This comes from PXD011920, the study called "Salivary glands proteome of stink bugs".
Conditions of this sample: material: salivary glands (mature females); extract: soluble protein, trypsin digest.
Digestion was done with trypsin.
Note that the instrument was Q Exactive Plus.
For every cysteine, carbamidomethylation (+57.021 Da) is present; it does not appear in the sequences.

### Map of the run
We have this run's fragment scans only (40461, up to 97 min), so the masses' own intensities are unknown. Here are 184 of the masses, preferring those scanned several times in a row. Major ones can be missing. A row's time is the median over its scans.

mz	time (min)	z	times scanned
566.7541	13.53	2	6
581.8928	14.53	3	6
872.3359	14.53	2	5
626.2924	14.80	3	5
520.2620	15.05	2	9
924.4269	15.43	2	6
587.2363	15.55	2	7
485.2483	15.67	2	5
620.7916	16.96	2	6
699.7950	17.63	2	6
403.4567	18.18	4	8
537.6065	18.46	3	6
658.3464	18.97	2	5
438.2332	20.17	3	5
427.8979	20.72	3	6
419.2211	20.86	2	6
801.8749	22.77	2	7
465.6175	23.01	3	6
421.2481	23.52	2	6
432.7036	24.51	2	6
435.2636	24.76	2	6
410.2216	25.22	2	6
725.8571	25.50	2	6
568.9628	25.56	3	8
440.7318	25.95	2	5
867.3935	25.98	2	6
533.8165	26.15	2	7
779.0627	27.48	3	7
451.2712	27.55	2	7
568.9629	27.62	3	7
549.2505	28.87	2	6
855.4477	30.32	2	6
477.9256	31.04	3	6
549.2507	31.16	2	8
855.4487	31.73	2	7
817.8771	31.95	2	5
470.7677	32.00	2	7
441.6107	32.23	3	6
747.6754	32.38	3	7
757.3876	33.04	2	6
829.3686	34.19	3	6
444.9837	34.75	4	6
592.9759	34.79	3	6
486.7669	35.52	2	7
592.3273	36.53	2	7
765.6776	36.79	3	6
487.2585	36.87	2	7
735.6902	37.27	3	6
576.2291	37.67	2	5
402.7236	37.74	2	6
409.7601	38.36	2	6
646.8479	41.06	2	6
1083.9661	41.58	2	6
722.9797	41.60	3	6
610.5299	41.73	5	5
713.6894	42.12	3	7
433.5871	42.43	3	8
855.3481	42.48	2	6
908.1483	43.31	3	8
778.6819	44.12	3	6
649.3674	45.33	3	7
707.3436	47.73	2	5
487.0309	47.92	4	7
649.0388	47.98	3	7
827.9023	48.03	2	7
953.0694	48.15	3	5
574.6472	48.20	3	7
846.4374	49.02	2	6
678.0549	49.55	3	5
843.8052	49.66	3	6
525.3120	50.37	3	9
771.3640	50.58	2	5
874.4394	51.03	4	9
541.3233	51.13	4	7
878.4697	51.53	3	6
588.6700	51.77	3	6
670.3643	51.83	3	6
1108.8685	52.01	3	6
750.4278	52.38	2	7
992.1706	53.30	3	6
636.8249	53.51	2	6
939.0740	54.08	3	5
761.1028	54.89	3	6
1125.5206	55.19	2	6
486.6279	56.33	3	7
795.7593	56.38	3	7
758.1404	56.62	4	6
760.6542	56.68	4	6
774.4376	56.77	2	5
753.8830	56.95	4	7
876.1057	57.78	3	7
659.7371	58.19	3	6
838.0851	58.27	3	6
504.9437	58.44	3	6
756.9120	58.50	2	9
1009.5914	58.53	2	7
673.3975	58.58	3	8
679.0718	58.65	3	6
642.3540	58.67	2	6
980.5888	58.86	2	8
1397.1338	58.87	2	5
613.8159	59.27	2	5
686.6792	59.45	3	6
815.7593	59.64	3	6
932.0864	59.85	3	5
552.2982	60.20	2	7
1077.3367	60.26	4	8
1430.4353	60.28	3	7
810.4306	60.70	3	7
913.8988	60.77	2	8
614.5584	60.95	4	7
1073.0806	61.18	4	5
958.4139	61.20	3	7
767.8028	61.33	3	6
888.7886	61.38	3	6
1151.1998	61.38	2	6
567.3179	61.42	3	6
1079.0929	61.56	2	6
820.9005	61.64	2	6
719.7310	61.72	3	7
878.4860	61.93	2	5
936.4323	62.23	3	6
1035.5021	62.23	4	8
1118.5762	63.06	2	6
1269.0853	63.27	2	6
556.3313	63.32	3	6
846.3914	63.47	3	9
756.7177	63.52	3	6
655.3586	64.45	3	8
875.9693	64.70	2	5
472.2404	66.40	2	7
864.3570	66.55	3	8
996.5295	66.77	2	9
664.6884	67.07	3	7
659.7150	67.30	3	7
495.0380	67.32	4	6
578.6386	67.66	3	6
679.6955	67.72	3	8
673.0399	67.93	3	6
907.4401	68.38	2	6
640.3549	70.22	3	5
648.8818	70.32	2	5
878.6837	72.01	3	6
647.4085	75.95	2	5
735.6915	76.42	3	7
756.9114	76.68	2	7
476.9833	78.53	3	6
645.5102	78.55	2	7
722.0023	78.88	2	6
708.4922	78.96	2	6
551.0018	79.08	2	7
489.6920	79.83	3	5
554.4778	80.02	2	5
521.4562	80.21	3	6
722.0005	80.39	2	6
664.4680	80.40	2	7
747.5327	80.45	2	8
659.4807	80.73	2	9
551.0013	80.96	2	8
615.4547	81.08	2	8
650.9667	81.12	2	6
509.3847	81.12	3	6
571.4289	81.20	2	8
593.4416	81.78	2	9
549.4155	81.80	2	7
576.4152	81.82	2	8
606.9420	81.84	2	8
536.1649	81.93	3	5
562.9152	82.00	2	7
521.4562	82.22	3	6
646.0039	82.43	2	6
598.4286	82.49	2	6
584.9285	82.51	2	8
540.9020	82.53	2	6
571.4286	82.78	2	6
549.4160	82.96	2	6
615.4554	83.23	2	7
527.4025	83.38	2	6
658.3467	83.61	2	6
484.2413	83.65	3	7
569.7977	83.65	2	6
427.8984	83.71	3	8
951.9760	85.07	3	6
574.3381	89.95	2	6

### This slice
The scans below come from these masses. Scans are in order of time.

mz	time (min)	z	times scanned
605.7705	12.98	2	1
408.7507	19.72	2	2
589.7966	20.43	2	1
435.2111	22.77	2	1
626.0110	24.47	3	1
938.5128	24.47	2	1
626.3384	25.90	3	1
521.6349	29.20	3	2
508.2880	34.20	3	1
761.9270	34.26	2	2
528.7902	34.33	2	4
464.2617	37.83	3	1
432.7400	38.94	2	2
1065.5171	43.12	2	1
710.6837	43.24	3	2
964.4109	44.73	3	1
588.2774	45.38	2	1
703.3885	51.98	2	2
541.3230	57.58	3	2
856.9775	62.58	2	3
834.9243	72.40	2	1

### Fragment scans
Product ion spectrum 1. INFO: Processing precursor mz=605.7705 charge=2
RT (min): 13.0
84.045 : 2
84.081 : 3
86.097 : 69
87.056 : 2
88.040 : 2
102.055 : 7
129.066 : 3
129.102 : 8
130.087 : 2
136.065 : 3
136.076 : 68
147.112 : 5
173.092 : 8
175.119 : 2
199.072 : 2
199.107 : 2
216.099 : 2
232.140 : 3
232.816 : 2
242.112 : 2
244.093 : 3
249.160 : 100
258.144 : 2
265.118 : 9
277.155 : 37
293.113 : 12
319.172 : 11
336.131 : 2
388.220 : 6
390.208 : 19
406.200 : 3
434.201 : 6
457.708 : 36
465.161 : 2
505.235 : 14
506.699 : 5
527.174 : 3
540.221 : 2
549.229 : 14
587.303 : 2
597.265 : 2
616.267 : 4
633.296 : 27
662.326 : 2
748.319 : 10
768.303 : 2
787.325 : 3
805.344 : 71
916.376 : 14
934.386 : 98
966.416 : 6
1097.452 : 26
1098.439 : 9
Assigned peaks: 249.160 a(2); 934.386 y(9); 805.344 y(8); 86.097 immonium L/I; 136.076 immonium Y; 277.155 b(2); 633.296 y(6); 1097.452 y(10); 390.208 y(4); 549.229 y(10)++; 916.376 y(9)-H2O; 505.235 y(5); 293.113 internal YE; 319.172 y(3); 748.319 y(7); 265.118 internal YE-CO; 102.055 immonium E; 616.267 y(6)-NH3; 244.093 internal DQ; 406.200 b(3); 232.140 y(2); 787.325 y(8)-H2O; 84.045 immonium E-H2O; 597.265 prec-NH3++; 540.221 y(10)-H2O++; 175.119 y(1); 465.161 internal YEGD; 216.099 internal ASG; 88.040 immonium D
Peptide: IYEGDQDASGR (almost certain, 99%)

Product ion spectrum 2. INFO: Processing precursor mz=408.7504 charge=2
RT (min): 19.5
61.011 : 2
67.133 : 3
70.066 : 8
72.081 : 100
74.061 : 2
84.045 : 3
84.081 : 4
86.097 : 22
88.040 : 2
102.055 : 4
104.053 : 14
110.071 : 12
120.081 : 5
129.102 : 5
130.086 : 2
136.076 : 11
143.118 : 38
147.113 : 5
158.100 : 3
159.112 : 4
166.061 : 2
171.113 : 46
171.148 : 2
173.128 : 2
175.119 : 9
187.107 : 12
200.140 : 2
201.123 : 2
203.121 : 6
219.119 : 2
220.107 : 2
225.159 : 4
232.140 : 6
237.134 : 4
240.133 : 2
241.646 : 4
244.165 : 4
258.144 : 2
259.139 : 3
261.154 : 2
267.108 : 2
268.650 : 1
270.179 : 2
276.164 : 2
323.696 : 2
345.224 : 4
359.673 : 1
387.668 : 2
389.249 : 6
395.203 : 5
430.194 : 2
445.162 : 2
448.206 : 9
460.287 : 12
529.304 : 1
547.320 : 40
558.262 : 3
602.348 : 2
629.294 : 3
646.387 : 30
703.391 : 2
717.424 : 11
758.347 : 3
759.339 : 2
Assigned peaks: 72.081 immonium V; 171.113 b(2); 547.320 y(5); 143.118 a(2); 646.387 y(6); 86.097 immonium L/I; 460.287 y(4); 187.107 internal VS; 717.424 y(7); 175.119 y(1); 389.249 y(3); 159.112 internal VS-CO; 259.139 y(2)-NH3; 270.179 b(3); 276.164 y(2); 74.061 immonium T; 240.133 internal AVS-H2O; 323.696 y(6)++; 258.144 internal AVS; 529.304 y(5)-H2O
Peptide: VAVSALTR (almost certain, 99%)

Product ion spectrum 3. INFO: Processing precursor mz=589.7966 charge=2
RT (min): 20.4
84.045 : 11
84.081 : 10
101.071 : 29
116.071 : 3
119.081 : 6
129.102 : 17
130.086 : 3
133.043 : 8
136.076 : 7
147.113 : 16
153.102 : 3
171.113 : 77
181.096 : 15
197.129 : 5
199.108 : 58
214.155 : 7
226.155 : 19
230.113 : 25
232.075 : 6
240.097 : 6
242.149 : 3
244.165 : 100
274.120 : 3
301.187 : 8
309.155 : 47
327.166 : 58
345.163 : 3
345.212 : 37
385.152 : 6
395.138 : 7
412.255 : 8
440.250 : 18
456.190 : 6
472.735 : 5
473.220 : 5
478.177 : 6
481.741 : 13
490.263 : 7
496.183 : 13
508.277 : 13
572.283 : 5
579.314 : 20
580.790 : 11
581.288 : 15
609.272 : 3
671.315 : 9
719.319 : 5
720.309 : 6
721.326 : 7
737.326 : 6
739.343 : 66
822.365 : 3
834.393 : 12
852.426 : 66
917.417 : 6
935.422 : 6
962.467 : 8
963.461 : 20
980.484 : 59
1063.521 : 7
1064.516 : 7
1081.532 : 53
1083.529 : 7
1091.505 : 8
Assigned peaks: 244.165 y(2); 171.113 a(2); 852.426 y(7); 739.343 y(6); 980.484 y(8); 327.166 b(3); 199.108 b(2); 1081.532 y(9); 309.155 b(3)-H2O; 345.212 y(3); 101.071 immonium Q; 230.113 internal TQ; 579.314 y(5); 963.461 y(8)-NH3; 226.155 y(2)-H2O; 440.250 b(4); 129.102 y(1)-H2O; 147.113 y(1); 181.096 b(2)-H2O; 581.288 prec-NH3++; 508.277 y(4); 496.183 internal CAYT; 481.741 y(8)-H2O++; 580.790 prec-H2O++; 84.045 immonium Q-NH3; 84.081 immonium K-NH3; 671.315 b(6); 412.255 a(4); 962.467 y(8)-H2O; 133.043 immonium C(cam); 136.076 immonium Y; 395.138 internal CAY; 1064.516 y(9)-NH3; 721.326 y(6)-H2O; 490.263 y(4)-H2O; 1063.521 y(9)-H2O; 214.155 internal QI-CO; 935.422 b(8); 917.417 b(8)-H2O; 232.075 internal CA; 473.220 internal QICA; 130.086 y(1)-NH3; 242.149 internal QI; 274.120 internal IC
Peptide: PTQICAYTPK (almost certain, 99%)

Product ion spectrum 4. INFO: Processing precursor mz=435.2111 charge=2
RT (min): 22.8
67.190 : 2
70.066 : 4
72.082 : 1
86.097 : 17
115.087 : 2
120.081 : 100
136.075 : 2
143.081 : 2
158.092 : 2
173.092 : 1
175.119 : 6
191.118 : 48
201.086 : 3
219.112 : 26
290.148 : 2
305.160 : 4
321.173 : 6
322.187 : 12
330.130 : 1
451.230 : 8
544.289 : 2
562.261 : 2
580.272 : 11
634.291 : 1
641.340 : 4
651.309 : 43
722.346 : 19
Assigned peaks: 120.081 immonium F; 191.118 a(2); 651.309 y(5); 219.112 b(2); 722.346 y(6); 322.187 y(2); 580.272 y(4); 451.230 y(3); 175.119 y(1); 305.160 y(2)-NH3; 201.086 internal AE; 290.148 b(3); 143.081 internal AA; 562.261 y(4)-H2O; 158.092 y(1)-NH3; 115.087 internal AA-CO; 330.130 internal AEE; 173.092 internal AE-CO
Peptide: FAAEEFR (almost certain, 99%)

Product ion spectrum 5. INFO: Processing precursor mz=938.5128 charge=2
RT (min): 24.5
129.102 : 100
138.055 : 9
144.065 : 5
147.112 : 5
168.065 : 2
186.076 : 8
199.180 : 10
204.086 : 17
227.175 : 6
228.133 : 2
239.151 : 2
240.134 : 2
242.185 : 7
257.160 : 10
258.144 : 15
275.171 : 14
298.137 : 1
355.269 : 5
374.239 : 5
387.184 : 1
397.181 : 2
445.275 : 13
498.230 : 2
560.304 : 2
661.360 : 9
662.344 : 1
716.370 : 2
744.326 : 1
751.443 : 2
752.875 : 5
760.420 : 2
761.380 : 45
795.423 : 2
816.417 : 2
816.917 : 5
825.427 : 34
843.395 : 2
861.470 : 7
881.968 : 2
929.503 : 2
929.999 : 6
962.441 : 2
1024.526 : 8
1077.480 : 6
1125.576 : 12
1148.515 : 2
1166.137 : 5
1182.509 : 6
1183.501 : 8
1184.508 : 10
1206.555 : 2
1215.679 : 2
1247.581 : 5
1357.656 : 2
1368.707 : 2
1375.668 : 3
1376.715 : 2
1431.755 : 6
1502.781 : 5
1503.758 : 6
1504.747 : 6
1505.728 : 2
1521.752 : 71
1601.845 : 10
Assigned peaks: 129.102 y(1)-H2O; 1521.752 y(14); 761.380 y(14)++; 825.427 y(15)++; 258.144 y(2)-NH3; 275.171 y(2); 445.275 y(4); 1125.576 y(10); 199.180 a(2); 257.160 y(2)-H2O; 1601.845 b(15); 1024.526 y(9); 861.470 y(8); 242.185 internal LK; 227.175 b(2); 1431.755 b(13); 929.999 prec-NH3++; 147.112 y(1); 355.269 b(3); 1502.781 b(14); 374.239 y(3); 816.917 y(15)-NH3++; 816.417 y(15)-H2O++; 716.370 b(13)++; 929.503 prec-H2O++; 760.420 y(7); 751.443 b(7); 498.230 internal PGNQT; 560.304 y(5); 881.968 y(16)++; 1215.679 b(11); 397.181 internal PGNQ; 228.133 internal VQ; 387.184 internal VTDA
Peptide: LLKPGNQTYTVTDAVQK (almost certain, 99%)

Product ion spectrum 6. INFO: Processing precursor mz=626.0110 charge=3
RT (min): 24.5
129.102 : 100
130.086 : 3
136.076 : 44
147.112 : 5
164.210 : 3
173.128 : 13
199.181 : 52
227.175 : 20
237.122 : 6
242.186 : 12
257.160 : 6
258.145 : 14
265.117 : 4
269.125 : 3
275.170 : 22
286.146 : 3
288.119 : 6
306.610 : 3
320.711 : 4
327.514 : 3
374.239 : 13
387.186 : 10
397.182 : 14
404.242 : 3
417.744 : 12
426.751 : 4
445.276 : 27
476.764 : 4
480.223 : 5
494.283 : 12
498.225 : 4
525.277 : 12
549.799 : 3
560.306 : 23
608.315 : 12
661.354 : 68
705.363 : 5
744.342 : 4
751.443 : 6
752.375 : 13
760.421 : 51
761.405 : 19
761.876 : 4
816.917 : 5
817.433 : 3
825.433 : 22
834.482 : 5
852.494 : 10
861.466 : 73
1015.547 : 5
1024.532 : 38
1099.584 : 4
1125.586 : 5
Same neutral mass as scan 5, in a different charge state and at about the same time. Recurring here: scan 5's y(3), y(4), y(5), y(7), y(8), y(9), y(10) and y(15)++.
Assigned peaks: 129.102 y(1)-H2O; 861.466 y(8); 661.354 y(6); 199.181 a(2); 760.421 y(7); 136.076 immonium Y; 1024.532 y(9); 445.276 y(4); 560.306 y(5); 275.170 y(2); 825.433 y(15)++; 227.175 b(2); 258.145 y(2)-NH3; 397.182 internal PGNQ; 752.375 y(14)-H2O++; 374.239 y(3); 242.186 internal LK; 417.744 b(8)-H2O++; 852.494 b(8); 387.186 internal VTDA; 751.443 b(7); 288.119 internal TDA; 257.160 y(2)-H2O; 237.122 internal TY-CO; 1125.586 y(10); 816.917 y(15)-NH3++; 834.482 b(8)-H2O; 1015.547 b(9); 147.112 y(1); 1099.584 b(10)-NH3; 265.117 internal TY; 426.751 b(8)++; 549.799 b(10)-H2O++; 130.086 y(1)-NH3; 269.125 internal PGN
Peptide: LLKPGNQTYTVTDAVQK (almost certain, 99%)

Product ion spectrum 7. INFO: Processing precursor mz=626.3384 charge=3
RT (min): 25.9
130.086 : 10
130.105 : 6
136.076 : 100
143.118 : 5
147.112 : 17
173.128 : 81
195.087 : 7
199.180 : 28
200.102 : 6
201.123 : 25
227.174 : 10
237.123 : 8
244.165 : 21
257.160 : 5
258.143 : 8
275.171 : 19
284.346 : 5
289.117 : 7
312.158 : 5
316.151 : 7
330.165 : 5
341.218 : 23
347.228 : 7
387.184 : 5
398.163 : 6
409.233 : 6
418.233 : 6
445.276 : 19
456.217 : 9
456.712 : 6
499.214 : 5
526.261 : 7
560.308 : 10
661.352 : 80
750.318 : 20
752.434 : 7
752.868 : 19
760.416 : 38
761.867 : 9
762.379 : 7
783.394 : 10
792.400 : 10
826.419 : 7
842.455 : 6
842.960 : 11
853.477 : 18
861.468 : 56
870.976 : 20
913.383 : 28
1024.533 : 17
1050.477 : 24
Relative to scan 6, this peptide measures about 0.98 Da heavier. Recurring here: scan 6's y(1), y(2), y(4), y(5), y(6), y(7), y(8) and y(9). Moved by the same mass: that scan's b(7) to 752.434, b(8) to 853.477.
Assigned peaks: 136.076 immonium Y; 173.128 internal TV-CO; 661.352 y(6); 861.468 y(8); 760.416 y(7); 199.180 a(2); 201.123 internal TV; 445.276 y(4); 275.171 y(2); 752.868 y(14)-H2O++; 853.477 b(8); 1024.533 y(9); 147.112 y(1); 560.308 y(5); 227.174 b(2); 130.086 y(1)-NH3; 761.867 y(14)++; 258.143 y(2)-NH3; 316.151 internal VTD; 752.434 b(7); 418.233 b(8)-H2O++; 499.214 internal PGN[+0.9840]QT; 257.160 y(2)-H2O; 387.184 internal VTDA
Peptide: LLKPGN[+0.9840]QTYTVTDAVQK (highly likely, 85%); else LLKPGNQ[+0.9840]TYTVTDAVQK (less likely, 10%)

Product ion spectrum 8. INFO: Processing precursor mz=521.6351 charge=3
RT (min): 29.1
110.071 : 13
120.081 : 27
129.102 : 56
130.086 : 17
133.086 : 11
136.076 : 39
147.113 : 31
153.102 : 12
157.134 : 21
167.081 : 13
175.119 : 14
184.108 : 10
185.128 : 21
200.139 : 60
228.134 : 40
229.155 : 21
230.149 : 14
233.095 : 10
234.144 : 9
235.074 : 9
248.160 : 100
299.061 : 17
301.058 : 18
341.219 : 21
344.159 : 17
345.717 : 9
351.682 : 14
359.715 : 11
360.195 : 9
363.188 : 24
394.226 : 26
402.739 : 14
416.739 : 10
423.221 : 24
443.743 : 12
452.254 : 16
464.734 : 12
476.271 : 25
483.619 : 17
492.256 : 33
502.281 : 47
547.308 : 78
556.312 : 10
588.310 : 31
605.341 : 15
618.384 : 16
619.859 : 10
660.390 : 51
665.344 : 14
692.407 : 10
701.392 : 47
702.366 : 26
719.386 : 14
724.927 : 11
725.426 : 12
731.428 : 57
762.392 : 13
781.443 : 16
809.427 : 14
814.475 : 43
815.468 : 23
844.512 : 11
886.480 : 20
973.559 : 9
Assigned peaks: 248.160 y(2); 547.308 y(5); 200.139 b(2); 731.428 y(7); 129.102 y(1)-H2O; 660.390 y(6); 147.113 y(1); 886.480 b(9)-NH3; 130.086 y(1)-NH3; 452.254 b(9)++; 230.149 y(2)-H2O; 110.071 immonium H; 443.743 b(9)-NH3++; 416.739 b(8)++
Peptide: AKADPLHVALEVATK (highly likely, 90%)

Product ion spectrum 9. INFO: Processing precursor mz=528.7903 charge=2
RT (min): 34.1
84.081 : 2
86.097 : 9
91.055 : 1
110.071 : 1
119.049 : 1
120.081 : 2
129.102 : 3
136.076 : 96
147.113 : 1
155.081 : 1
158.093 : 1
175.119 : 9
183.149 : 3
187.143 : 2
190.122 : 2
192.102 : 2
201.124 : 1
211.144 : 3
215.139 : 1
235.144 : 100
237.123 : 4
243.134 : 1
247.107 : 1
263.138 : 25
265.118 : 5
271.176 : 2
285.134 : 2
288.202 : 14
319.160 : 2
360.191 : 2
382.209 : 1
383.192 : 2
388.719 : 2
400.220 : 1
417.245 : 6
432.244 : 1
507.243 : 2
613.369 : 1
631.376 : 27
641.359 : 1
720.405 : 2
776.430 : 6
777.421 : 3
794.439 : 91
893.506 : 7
Assigned peaks: 235.144 a(2); 136.076 immonium Y; 794.439 y(6); 631.376 y(5); 263.138 b(2); 288.202 y(2); 86.097 immonium L/I; 175.119 y(1); 893.506 y(7); 417.245 y(3); 776.430 y(6)-H2O; 265.118 internal YT; 237.123 internal YT-CO; 187.143 internal TI-CO; 507.243 internal YTIE; 271.176 y(2)-NH3; 388.719 y(6)-H2O++; 158.093 y(1)-NH3; 215.139 internal TI; 247.107 internal YT-H2O; 243.134 internal IE; 613.369 y(5)-H2O; 400.220 y(3)-NH3
Peptide: YVYTIELR (almost certain, 99%)

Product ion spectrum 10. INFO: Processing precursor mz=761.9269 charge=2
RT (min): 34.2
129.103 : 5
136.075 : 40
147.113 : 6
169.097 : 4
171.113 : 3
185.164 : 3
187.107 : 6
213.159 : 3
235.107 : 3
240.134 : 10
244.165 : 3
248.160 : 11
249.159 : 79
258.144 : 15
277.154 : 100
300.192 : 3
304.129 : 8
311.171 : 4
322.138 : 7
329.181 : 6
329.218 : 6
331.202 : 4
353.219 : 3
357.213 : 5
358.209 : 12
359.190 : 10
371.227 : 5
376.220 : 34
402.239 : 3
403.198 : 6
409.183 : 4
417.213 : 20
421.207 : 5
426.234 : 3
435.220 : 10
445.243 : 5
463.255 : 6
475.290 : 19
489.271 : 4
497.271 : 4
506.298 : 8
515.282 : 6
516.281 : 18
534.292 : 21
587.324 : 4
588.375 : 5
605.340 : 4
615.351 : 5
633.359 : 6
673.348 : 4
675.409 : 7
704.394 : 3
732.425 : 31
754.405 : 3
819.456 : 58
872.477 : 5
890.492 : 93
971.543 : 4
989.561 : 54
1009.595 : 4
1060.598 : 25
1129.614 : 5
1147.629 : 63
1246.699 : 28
Assigned peaks: 277.154 b(2); 890.492 y(9); 249.159 a(2); 1147.629 b(12); 819.456 y(8); 989.561 y(10); 136.075 immonium Y; 376.220 b(3); 732.425 y(7); 1246.699 y(13); 1060.598 y(11); 534.292 b(5); 475.290 y(4); 516.281 b(5)-H2O; 258.144 internal VSA; 358.209 b(3)-H2O; 248.160 y(2); 240.134 internal VSA-H2O; 359.190 y(3)-NH3; 506.298 a(5); 675.409 y(6); 633.359 b(6); 187.107 internal VS; 463.255 b(4); 329.181 internal VQT; 147.113 y(1); 371.227 internal LVSA; 1129.614 b(12)-H2O; 588.375 y(5); 129.103 y(1)-H2O; 445.243 b(4)-H2O; 357.213 internal VSAV; 872.477 y(9)-H2O; 615.351 b(6)-H2O; 169.097 internal VS-H2O; 311.171 internal VQT-H2O; 971.543 y(10)-H2O; 300.192 internal LVS; 171.113 internal AV; 185.164 internal LV-CO; 704.394 b(7); 213.159 internal LV
Peptide: YLVSAVASGSLVQTK (almost certain, 99%)

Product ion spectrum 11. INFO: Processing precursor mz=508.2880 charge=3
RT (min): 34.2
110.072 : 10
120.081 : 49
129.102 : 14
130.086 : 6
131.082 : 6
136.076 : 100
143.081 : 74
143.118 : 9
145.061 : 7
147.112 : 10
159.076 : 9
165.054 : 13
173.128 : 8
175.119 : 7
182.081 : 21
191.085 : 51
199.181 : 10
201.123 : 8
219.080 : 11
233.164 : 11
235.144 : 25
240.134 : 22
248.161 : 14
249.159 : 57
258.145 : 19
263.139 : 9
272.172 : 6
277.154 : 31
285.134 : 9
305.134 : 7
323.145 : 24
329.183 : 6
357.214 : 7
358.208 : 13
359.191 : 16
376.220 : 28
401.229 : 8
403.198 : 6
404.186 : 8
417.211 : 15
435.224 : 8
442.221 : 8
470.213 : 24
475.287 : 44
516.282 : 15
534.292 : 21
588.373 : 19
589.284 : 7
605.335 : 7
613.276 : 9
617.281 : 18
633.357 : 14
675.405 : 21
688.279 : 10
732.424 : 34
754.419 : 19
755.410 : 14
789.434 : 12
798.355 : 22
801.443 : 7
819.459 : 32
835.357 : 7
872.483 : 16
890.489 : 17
Same neutral mass as scan 10, in a different charge state and at about the same time. Shared peaks include that scan's y(1), y(2), y(4), y(5), y(6), y(7), y(8) and y(9).
Assigned peaks: 136.076 immonium Y; 249.159 a(2); 475.287 y(4); 732.424 y(7); 819.459 y(8); 277.154 b(2); 376.220 b(3); 240.134 internal VSA-H2O; 534.292 b(5); 675.405 y(6); 258.145 internal VSA; 588.373 y(5); 890.489 y(9); 872.483 y(9)-H2O; 359.191 y(3)-NH3; 516.282 b(5)-H2O; 248.161 y(2); 129.102 y(1)-H2O; 633.357 b(6); 358.208 b(3)-H2O; 147.112 y(1); 159.076 internal SA; 173.128 internal SL-CO; 201.123 internal SL; 401.229 y(8)-H2O++; 357.214 internal VSAV; 145.061 internal SG; 801.443 y(8)-H2O; 130.086 y(1)-NH3; 329.183 internal VQT; 131.082 internal SA-CO
Peptide: YLVSAVASGSLVQTK (almost certain, 99%)

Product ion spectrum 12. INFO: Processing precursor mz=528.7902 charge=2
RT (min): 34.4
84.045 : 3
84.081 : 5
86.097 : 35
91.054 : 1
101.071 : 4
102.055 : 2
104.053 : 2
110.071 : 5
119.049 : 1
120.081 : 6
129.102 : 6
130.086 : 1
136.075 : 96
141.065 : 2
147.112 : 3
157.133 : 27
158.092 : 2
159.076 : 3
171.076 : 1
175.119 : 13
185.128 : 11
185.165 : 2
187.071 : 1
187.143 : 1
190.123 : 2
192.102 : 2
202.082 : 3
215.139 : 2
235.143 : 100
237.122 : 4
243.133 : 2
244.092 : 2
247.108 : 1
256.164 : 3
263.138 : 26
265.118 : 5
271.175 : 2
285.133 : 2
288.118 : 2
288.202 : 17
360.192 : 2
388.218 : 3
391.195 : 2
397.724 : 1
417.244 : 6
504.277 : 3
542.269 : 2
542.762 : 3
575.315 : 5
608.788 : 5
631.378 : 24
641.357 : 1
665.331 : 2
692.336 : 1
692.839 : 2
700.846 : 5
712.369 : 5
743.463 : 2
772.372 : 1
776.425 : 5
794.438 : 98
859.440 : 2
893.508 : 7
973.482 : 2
Same precursor as scan 9 and at about the same time. Recurring here: scan 9's b(2), y(1), y(2), y(3), y(5), y(6) and y(7).
Assigned peaks: 235.143 a(2); 794.438 y(6); 136.075 immonium Y; 86.097 immonium L/I; 263.138 b(2); 631.378 y(5); 288.202 y(2); 175.119 y(1); 893.508 y(7); 417.244 y(3); 776.425 y(6)-H2O; 265.118 internal YT; 237.122 internal YT-CO; 84.045 immonium E-H2O; 102.055 immonium E; 271.175 y(2)-NH3; 158.092 y(1)-NH3; 215.139 internal TI; 243.133 internal IE; 247.108 internal YT-H2O; 187.143 internal TI-CO; 397.724 y(6)++
Peptide: YVYTIELR (almost certain, 99%)

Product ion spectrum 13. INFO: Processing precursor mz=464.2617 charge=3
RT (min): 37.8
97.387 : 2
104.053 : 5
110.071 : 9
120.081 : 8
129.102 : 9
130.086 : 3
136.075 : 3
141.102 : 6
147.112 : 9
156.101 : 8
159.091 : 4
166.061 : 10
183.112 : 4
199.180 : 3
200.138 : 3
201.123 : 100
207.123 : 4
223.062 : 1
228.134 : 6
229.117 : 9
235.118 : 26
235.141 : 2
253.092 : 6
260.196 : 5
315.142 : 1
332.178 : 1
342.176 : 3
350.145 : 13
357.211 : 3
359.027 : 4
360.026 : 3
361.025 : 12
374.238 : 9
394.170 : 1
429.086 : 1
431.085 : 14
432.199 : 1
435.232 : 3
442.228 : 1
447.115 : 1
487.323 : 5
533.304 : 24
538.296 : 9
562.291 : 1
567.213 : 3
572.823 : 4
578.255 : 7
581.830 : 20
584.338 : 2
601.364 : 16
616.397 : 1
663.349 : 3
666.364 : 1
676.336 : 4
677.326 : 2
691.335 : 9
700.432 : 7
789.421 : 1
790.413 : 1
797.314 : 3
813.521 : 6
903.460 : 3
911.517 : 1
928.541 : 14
Assigned peaks: -
Peptide: unassigned

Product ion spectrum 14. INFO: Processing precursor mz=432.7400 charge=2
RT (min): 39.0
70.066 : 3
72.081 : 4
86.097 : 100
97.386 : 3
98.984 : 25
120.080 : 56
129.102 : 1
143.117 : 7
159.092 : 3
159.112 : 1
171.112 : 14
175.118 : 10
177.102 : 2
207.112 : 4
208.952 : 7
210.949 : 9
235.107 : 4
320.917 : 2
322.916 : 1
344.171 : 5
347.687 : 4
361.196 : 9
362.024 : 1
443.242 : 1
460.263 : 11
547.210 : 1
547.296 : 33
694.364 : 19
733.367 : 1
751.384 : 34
Assigned peaks: 86.097 immonium L/I; 120.080 immonium F; 751.384 y(6); 547.296 y(4); 694.364 y(5); 171.112 b(2); 460.263 y(3); 175.118 y(1); 361.196 y(2); 143.117 a(2); 344.171 y(2)-NH3; 235.107 internal FS; 347.687 y(5)++; 207.112 internal FS-CO; 72.081 immonium V; 159.092 immonium W; 733.367 y(6)-H2O; 443.242 y(3)-NH3
Peptide: LGFSVWR (almost certain, 99%)

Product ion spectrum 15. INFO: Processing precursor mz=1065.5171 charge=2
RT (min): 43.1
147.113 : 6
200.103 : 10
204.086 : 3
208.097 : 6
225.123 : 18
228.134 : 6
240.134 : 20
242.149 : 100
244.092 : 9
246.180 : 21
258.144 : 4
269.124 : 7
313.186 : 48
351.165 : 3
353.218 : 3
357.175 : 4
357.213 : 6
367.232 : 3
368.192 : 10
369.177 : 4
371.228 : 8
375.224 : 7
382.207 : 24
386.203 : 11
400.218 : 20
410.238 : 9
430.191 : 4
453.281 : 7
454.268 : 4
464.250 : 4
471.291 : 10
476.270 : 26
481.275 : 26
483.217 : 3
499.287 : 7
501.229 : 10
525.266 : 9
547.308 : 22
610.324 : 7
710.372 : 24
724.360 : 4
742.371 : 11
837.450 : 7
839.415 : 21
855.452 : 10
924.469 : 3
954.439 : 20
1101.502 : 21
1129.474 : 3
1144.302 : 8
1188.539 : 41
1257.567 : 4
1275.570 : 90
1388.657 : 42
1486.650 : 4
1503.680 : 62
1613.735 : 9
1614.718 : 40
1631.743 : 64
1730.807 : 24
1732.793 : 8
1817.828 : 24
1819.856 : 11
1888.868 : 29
Assigned peaks: 242.149 b(2); 1275.570 y(11); 1631.743 y(14); 1503.680 y(13); 313.186 b(3); 1388.657 y(12); 1188.539 y(10); 1614.718 y(14)-NH3; 1888.868 y(17); 481.275 b(5)-H2O; 476.270 y(4); 382.207 b(4)-H2O; 1817.828 y(16); 710.372 y(6); 1730.807 y(15); 547.308 y(5); 246.180 y(2); 839.415 y(7); 1101.502 y(9); 954.439 y(8); 400.218 b(4); 240.134 internal ASV-H2O; 225.123 b(2)-NH3; 742.371 b(7); 386.203 internal QASV; 200.103 internal QA; 471.291 a(5); 855.452 b(8); 244.092 internal QD; 1613.735 y(14)-H2O; 499.287 b(5); 837.450 b(8)-H2O; 375.224 y(3); 610.324 b(6)-NH3; 147.113 y(1); 228.134 internal VQ; 357.213 y(3)-H2O; 258.144 internal ASV; 1257.567 y(11)-H2O; 430.191 internal SVQD; 357.175 internal QDL; 1486.650 y(13)-NH3; 724.360 b(7)-H2O; 924.469 b(9)-H2O
Peptide: LQASVQDLSSFDEYATEVK (almost certain, 99%)

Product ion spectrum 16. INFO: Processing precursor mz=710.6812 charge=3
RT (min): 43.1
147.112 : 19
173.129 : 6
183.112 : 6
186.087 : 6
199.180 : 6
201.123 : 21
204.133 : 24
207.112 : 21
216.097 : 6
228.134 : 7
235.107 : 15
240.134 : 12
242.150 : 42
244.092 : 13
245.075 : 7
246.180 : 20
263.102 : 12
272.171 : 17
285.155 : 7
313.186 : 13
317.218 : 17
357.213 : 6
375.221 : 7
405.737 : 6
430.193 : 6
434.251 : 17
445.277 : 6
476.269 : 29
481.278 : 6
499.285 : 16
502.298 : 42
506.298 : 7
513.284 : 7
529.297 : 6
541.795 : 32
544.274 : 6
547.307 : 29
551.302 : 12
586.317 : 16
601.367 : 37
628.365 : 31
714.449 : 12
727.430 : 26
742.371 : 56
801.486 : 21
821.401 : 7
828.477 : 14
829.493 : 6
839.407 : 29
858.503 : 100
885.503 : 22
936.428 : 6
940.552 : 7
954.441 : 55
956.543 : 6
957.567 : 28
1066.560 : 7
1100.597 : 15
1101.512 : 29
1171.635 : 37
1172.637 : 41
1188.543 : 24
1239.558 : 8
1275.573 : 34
The same neutral mass as scan 15, at another charge and at about the same time. Shared peaks include scan 15's y(3), y(4), y(5), y(7), y(8), y(9), y(10) and y(11).
Assigned peaks: 742.371 b(7); 954.441 y(8); 242.150 b(2); 1275.573 y(11); 547.307 y(5); 839.407 y(7); 1101.512 y(9); 476.269 y(4); 1188.543 y(10); 246.180 y(2); 147.112 y(1); 499.285 b(5); 313.186 b(3); 821.401 y(7)-H2O; 375.221 y(3); 357.213 y(3)-H2O; 481.278 b(5)-H2O; 529.297 y(5)-H2O; 936.428 y(8)-H2O; 430.193 internal SVQD
Peptide: LQASVQDLSSFDEYATEVK (almost certain, 99%)

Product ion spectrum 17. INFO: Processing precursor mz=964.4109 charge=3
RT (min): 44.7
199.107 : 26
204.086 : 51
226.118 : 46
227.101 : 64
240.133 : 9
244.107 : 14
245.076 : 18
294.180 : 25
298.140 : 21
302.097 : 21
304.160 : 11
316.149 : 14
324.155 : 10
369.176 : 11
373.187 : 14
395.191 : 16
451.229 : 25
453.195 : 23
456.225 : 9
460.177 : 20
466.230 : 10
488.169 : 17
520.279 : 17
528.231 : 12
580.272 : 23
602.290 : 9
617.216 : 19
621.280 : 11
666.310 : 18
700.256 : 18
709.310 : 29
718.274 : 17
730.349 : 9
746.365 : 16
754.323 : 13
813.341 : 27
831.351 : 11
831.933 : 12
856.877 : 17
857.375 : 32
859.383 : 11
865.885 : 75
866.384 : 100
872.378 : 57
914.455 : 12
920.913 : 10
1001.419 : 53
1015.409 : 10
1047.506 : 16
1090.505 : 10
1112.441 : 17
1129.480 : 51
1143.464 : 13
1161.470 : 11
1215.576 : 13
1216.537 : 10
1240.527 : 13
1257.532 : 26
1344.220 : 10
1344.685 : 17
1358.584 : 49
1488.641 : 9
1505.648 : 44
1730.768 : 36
Assigned peaks: 866.384 y(13)++ isotope; 865.885 y(13)++; 872.378 y(6); 1001.419 y(7); 1129.480 y(8); 1358.584 y(10); 226.118 y(3)++; 1505.648 y(11); 1730.768 y(13); 857.375 y(13)-NH3++; 709.310 y(5); 813.341 b(7)-H2O; 1257.532 y(9); 451.229 y(3); 580.272 y(4); 298.140 internal IDS-H2O; 302.097 b(3); 617.216 b(5); 700.256 b(6)-H2O; 245.076 b(2); 718.274 b(6); 488.169 b(4); 1112.441 y(8)-NH3; 856.877 y(13)-H2O++; 373.187 internal PQF; 244.107 internal GW; 316.149 internal IDS; 1240.527 b(11)-H2O; 1143.464 b(10)-H2O; 831.351 b(7); 304.160 y(2); 1161.470 b(10); 1015.409 b(9)-H2O; 920.913 y(14)-H2O++; 1488.641 y(11)-NH3; 602.290 internal PQFTQ; 730.349 internal PQFTQQ
Peptide: DEGWETIDSQPQFTQQEYEEFER (almost certain, 99%)

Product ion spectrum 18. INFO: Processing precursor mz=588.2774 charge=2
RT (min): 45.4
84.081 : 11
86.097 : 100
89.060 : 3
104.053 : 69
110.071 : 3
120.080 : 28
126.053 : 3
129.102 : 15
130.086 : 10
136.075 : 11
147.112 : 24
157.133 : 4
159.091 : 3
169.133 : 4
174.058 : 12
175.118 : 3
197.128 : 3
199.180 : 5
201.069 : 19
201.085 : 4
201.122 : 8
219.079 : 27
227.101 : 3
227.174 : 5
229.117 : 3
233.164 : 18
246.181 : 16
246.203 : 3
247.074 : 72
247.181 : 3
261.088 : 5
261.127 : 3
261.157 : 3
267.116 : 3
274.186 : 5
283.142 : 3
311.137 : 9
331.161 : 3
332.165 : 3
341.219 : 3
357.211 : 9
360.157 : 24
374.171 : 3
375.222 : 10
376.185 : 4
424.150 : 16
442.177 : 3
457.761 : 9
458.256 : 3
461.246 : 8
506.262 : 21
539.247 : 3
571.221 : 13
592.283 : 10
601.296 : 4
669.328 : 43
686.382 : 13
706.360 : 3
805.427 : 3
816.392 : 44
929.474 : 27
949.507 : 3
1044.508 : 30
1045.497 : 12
Assigned peaks: 86.097 immonium L/I; 247.074 b(2); 104.053 immonium M; 816.392 y(6); 669.328 y(5); 1044.508 y(8); 120.080 immonium F; 929.474 y(7); 219.079 a(2); 360.157 b(3); 147.112 y(1); 506.262 y(4); 233.164 internal LF-CO; 246.181 y(2); 424.150 internal YME; 129.102 y(1)-H2O; 571.221 internal FYME; 84.081 immonium K-NH3; 136.075 immonium Y; 130.086 y(1)-NH3; 375.222 y(3); 311.137 internal FY; 357.211 y(3)-H2O; 201.122 internal DL-CO; 261.088 internal ME; 376.185 internal DLF; 229.117 internal DL; 332.165 a(3); 539.247 internal DLFY; 283.142 internal FY-CO; 261.157 internal LF; 442.177 internal FYM
Peptide: MDLFYMEVK (almost certain, 99%)

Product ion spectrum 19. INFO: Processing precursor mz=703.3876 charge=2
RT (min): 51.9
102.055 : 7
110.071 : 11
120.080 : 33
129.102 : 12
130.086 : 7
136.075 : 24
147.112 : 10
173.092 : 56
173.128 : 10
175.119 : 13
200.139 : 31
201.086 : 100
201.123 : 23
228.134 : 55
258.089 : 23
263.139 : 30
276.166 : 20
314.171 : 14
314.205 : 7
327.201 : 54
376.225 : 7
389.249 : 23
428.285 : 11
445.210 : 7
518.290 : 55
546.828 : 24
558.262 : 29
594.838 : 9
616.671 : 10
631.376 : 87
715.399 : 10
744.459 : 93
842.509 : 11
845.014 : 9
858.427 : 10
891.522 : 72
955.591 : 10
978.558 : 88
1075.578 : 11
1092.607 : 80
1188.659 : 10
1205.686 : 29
Assigned peaks: 201.086 b(2); 744.459 y(6); 978.558 y(8); 631.376 y(5); 1092.607 y(9); 891.522 y(7); 173.092 a(2); 228.134 internal LN; 518.290 y(4); 120.080 immonium F; 200.139 internal LN-CO; 1205.686 y(10); 389.249 y(3); 276.166 y(2); 314.171 b(3); 175.119 y(1); 1075.578 y(9)-NH3; 1188.659 y(10)-NH3; 594.838 y(10)-NH3++; 102.055 immonium E
Peptide: AELNSFLIEITR (almost certain, 99%)

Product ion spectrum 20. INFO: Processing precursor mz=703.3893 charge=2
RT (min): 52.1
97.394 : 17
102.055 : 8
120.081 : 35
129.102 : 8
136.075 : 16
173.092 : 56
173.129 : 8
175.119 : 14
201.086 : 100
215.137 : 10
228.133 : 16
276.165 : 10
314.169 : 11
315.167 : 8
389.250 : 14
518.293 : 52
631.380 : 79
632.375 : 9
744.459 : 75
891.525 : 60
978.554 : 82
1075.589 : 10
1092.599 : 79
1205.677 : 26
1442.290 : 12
The same precursor as scan 19 and at about the same time. Shared peaks include scan 19's y(3), y(4), y(5), y(6), y(7), y(8), y(9) and y(10).
Assigned peaks: 201.086 b(2); 978.554 y(8); 631.380 y(5); 1092.599 y(9); 744.459 y(6); 891.525 y(7); 173.092 a(2); 518.293 y(4); 120.081 immonium F; 1205.677 y(10); 228.133 internal LN; 389.250 y(3); 175.119 y(1); 314.169 b(3); 1075.589 y(9)-NH3; 276.165 y(2); 215.137 internal IT; 315.167 internal LNS; 102.055 immonium E
Peptide: AELNSFLIEITR (almost certain, 99%)

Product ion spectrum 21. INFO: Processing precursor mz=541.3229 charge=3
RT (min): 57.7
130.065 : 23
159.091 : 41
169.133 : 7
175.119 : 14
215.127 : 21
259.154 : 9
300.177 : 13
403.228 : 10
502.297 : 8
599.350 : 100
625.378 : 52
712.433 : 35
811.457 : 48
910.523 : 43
Assigned peaks: 599.350 y(5); 625.378 b(5); 811.457 b(6); 910.523 b(7); 159.091 immonium W; 712.433 y(6); 175.119 y(1); 300.177 y(5)++; 403.228 y(3); 502.297 y(4)
Peptide: RNLLQWVLPVIDR (almost certain, 99%)

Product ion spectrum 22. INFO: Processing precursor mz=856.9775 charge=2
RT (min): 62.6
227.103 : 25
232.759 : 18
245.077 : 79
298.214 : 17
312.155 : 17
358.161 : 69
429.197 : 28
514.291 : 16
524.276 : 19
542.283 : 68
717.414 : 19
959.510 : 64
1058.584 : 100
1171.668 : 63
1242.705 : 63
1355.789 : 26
Assigned peaks: 1058.584 y(9); 245.077 b(2); 358.161 b(3); 542.283 b(5); 959.510 y(8); 1242.705 y(11); 1171.668 y(10); 1355.789 y(12); 524.276 b(5)-H2O; 717.414 y(6); 298.214 internal ILA; 514.291 a(5)
Peptide: EDILAIVNQLNELTK (almost certain, 99%)

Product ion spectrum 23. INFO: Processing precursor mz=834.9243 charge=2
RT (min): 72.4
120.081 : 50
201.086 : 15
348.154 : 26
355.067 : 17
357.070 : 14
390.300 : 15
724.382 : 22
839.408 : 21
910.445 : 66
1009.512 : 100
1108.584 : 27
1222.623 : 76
Assigned peaks: 1009.512 y(9); 1222.623 y(11); 910.445 y(8); 120.081 immonium F; 1108.584 y(10); 348.154 b(3); 724.382 y(6); 839.408 y(7); 201.086 b(2)
Peptide: EAFVNVVADMLSAFR (almost certain, 99%)

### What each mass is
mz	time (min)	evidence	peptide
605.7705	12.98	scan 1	IYEGDQDASGR
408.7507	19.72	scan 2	VAVSALTR
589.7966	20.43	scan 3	PTQICAYTPK
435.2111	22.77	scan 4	FAAEEFR
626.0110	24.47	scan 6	LLKPGNQTYTVTDAVQK
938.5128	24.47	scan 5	LLKPGNQTYTVTDAVQK
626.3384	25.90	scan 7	LLKPGN[+0.9840]QTYTVTDAVQK (site uncertain)
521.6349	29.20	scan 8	AKADPLHVALEVATK
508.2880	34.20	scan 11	YLVSAVASGSLVQTK
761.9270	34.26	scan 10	YLVSAVASGSLVQTK
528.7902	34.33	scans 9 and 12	YVYTIELR
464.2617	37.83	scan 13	unknown
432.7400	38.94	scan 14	LGFSVWR
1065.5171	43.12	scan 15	LQASVQDLSSFDEYATEVK
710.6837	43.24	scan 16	LQASVQDLSSFDEYATEVK
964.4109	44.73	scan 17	DEGWETIDSQPQFTQQEYEEFER
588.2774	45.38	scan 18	MDLFYMEVK
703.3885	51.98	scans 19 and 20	AELNSFLIEITR
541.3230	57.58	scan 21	RNLLQWVLPVIDR
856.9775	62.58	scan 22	EDILAIVNQLNELTK
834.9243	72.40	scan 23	EAFVNVVADMLSAFR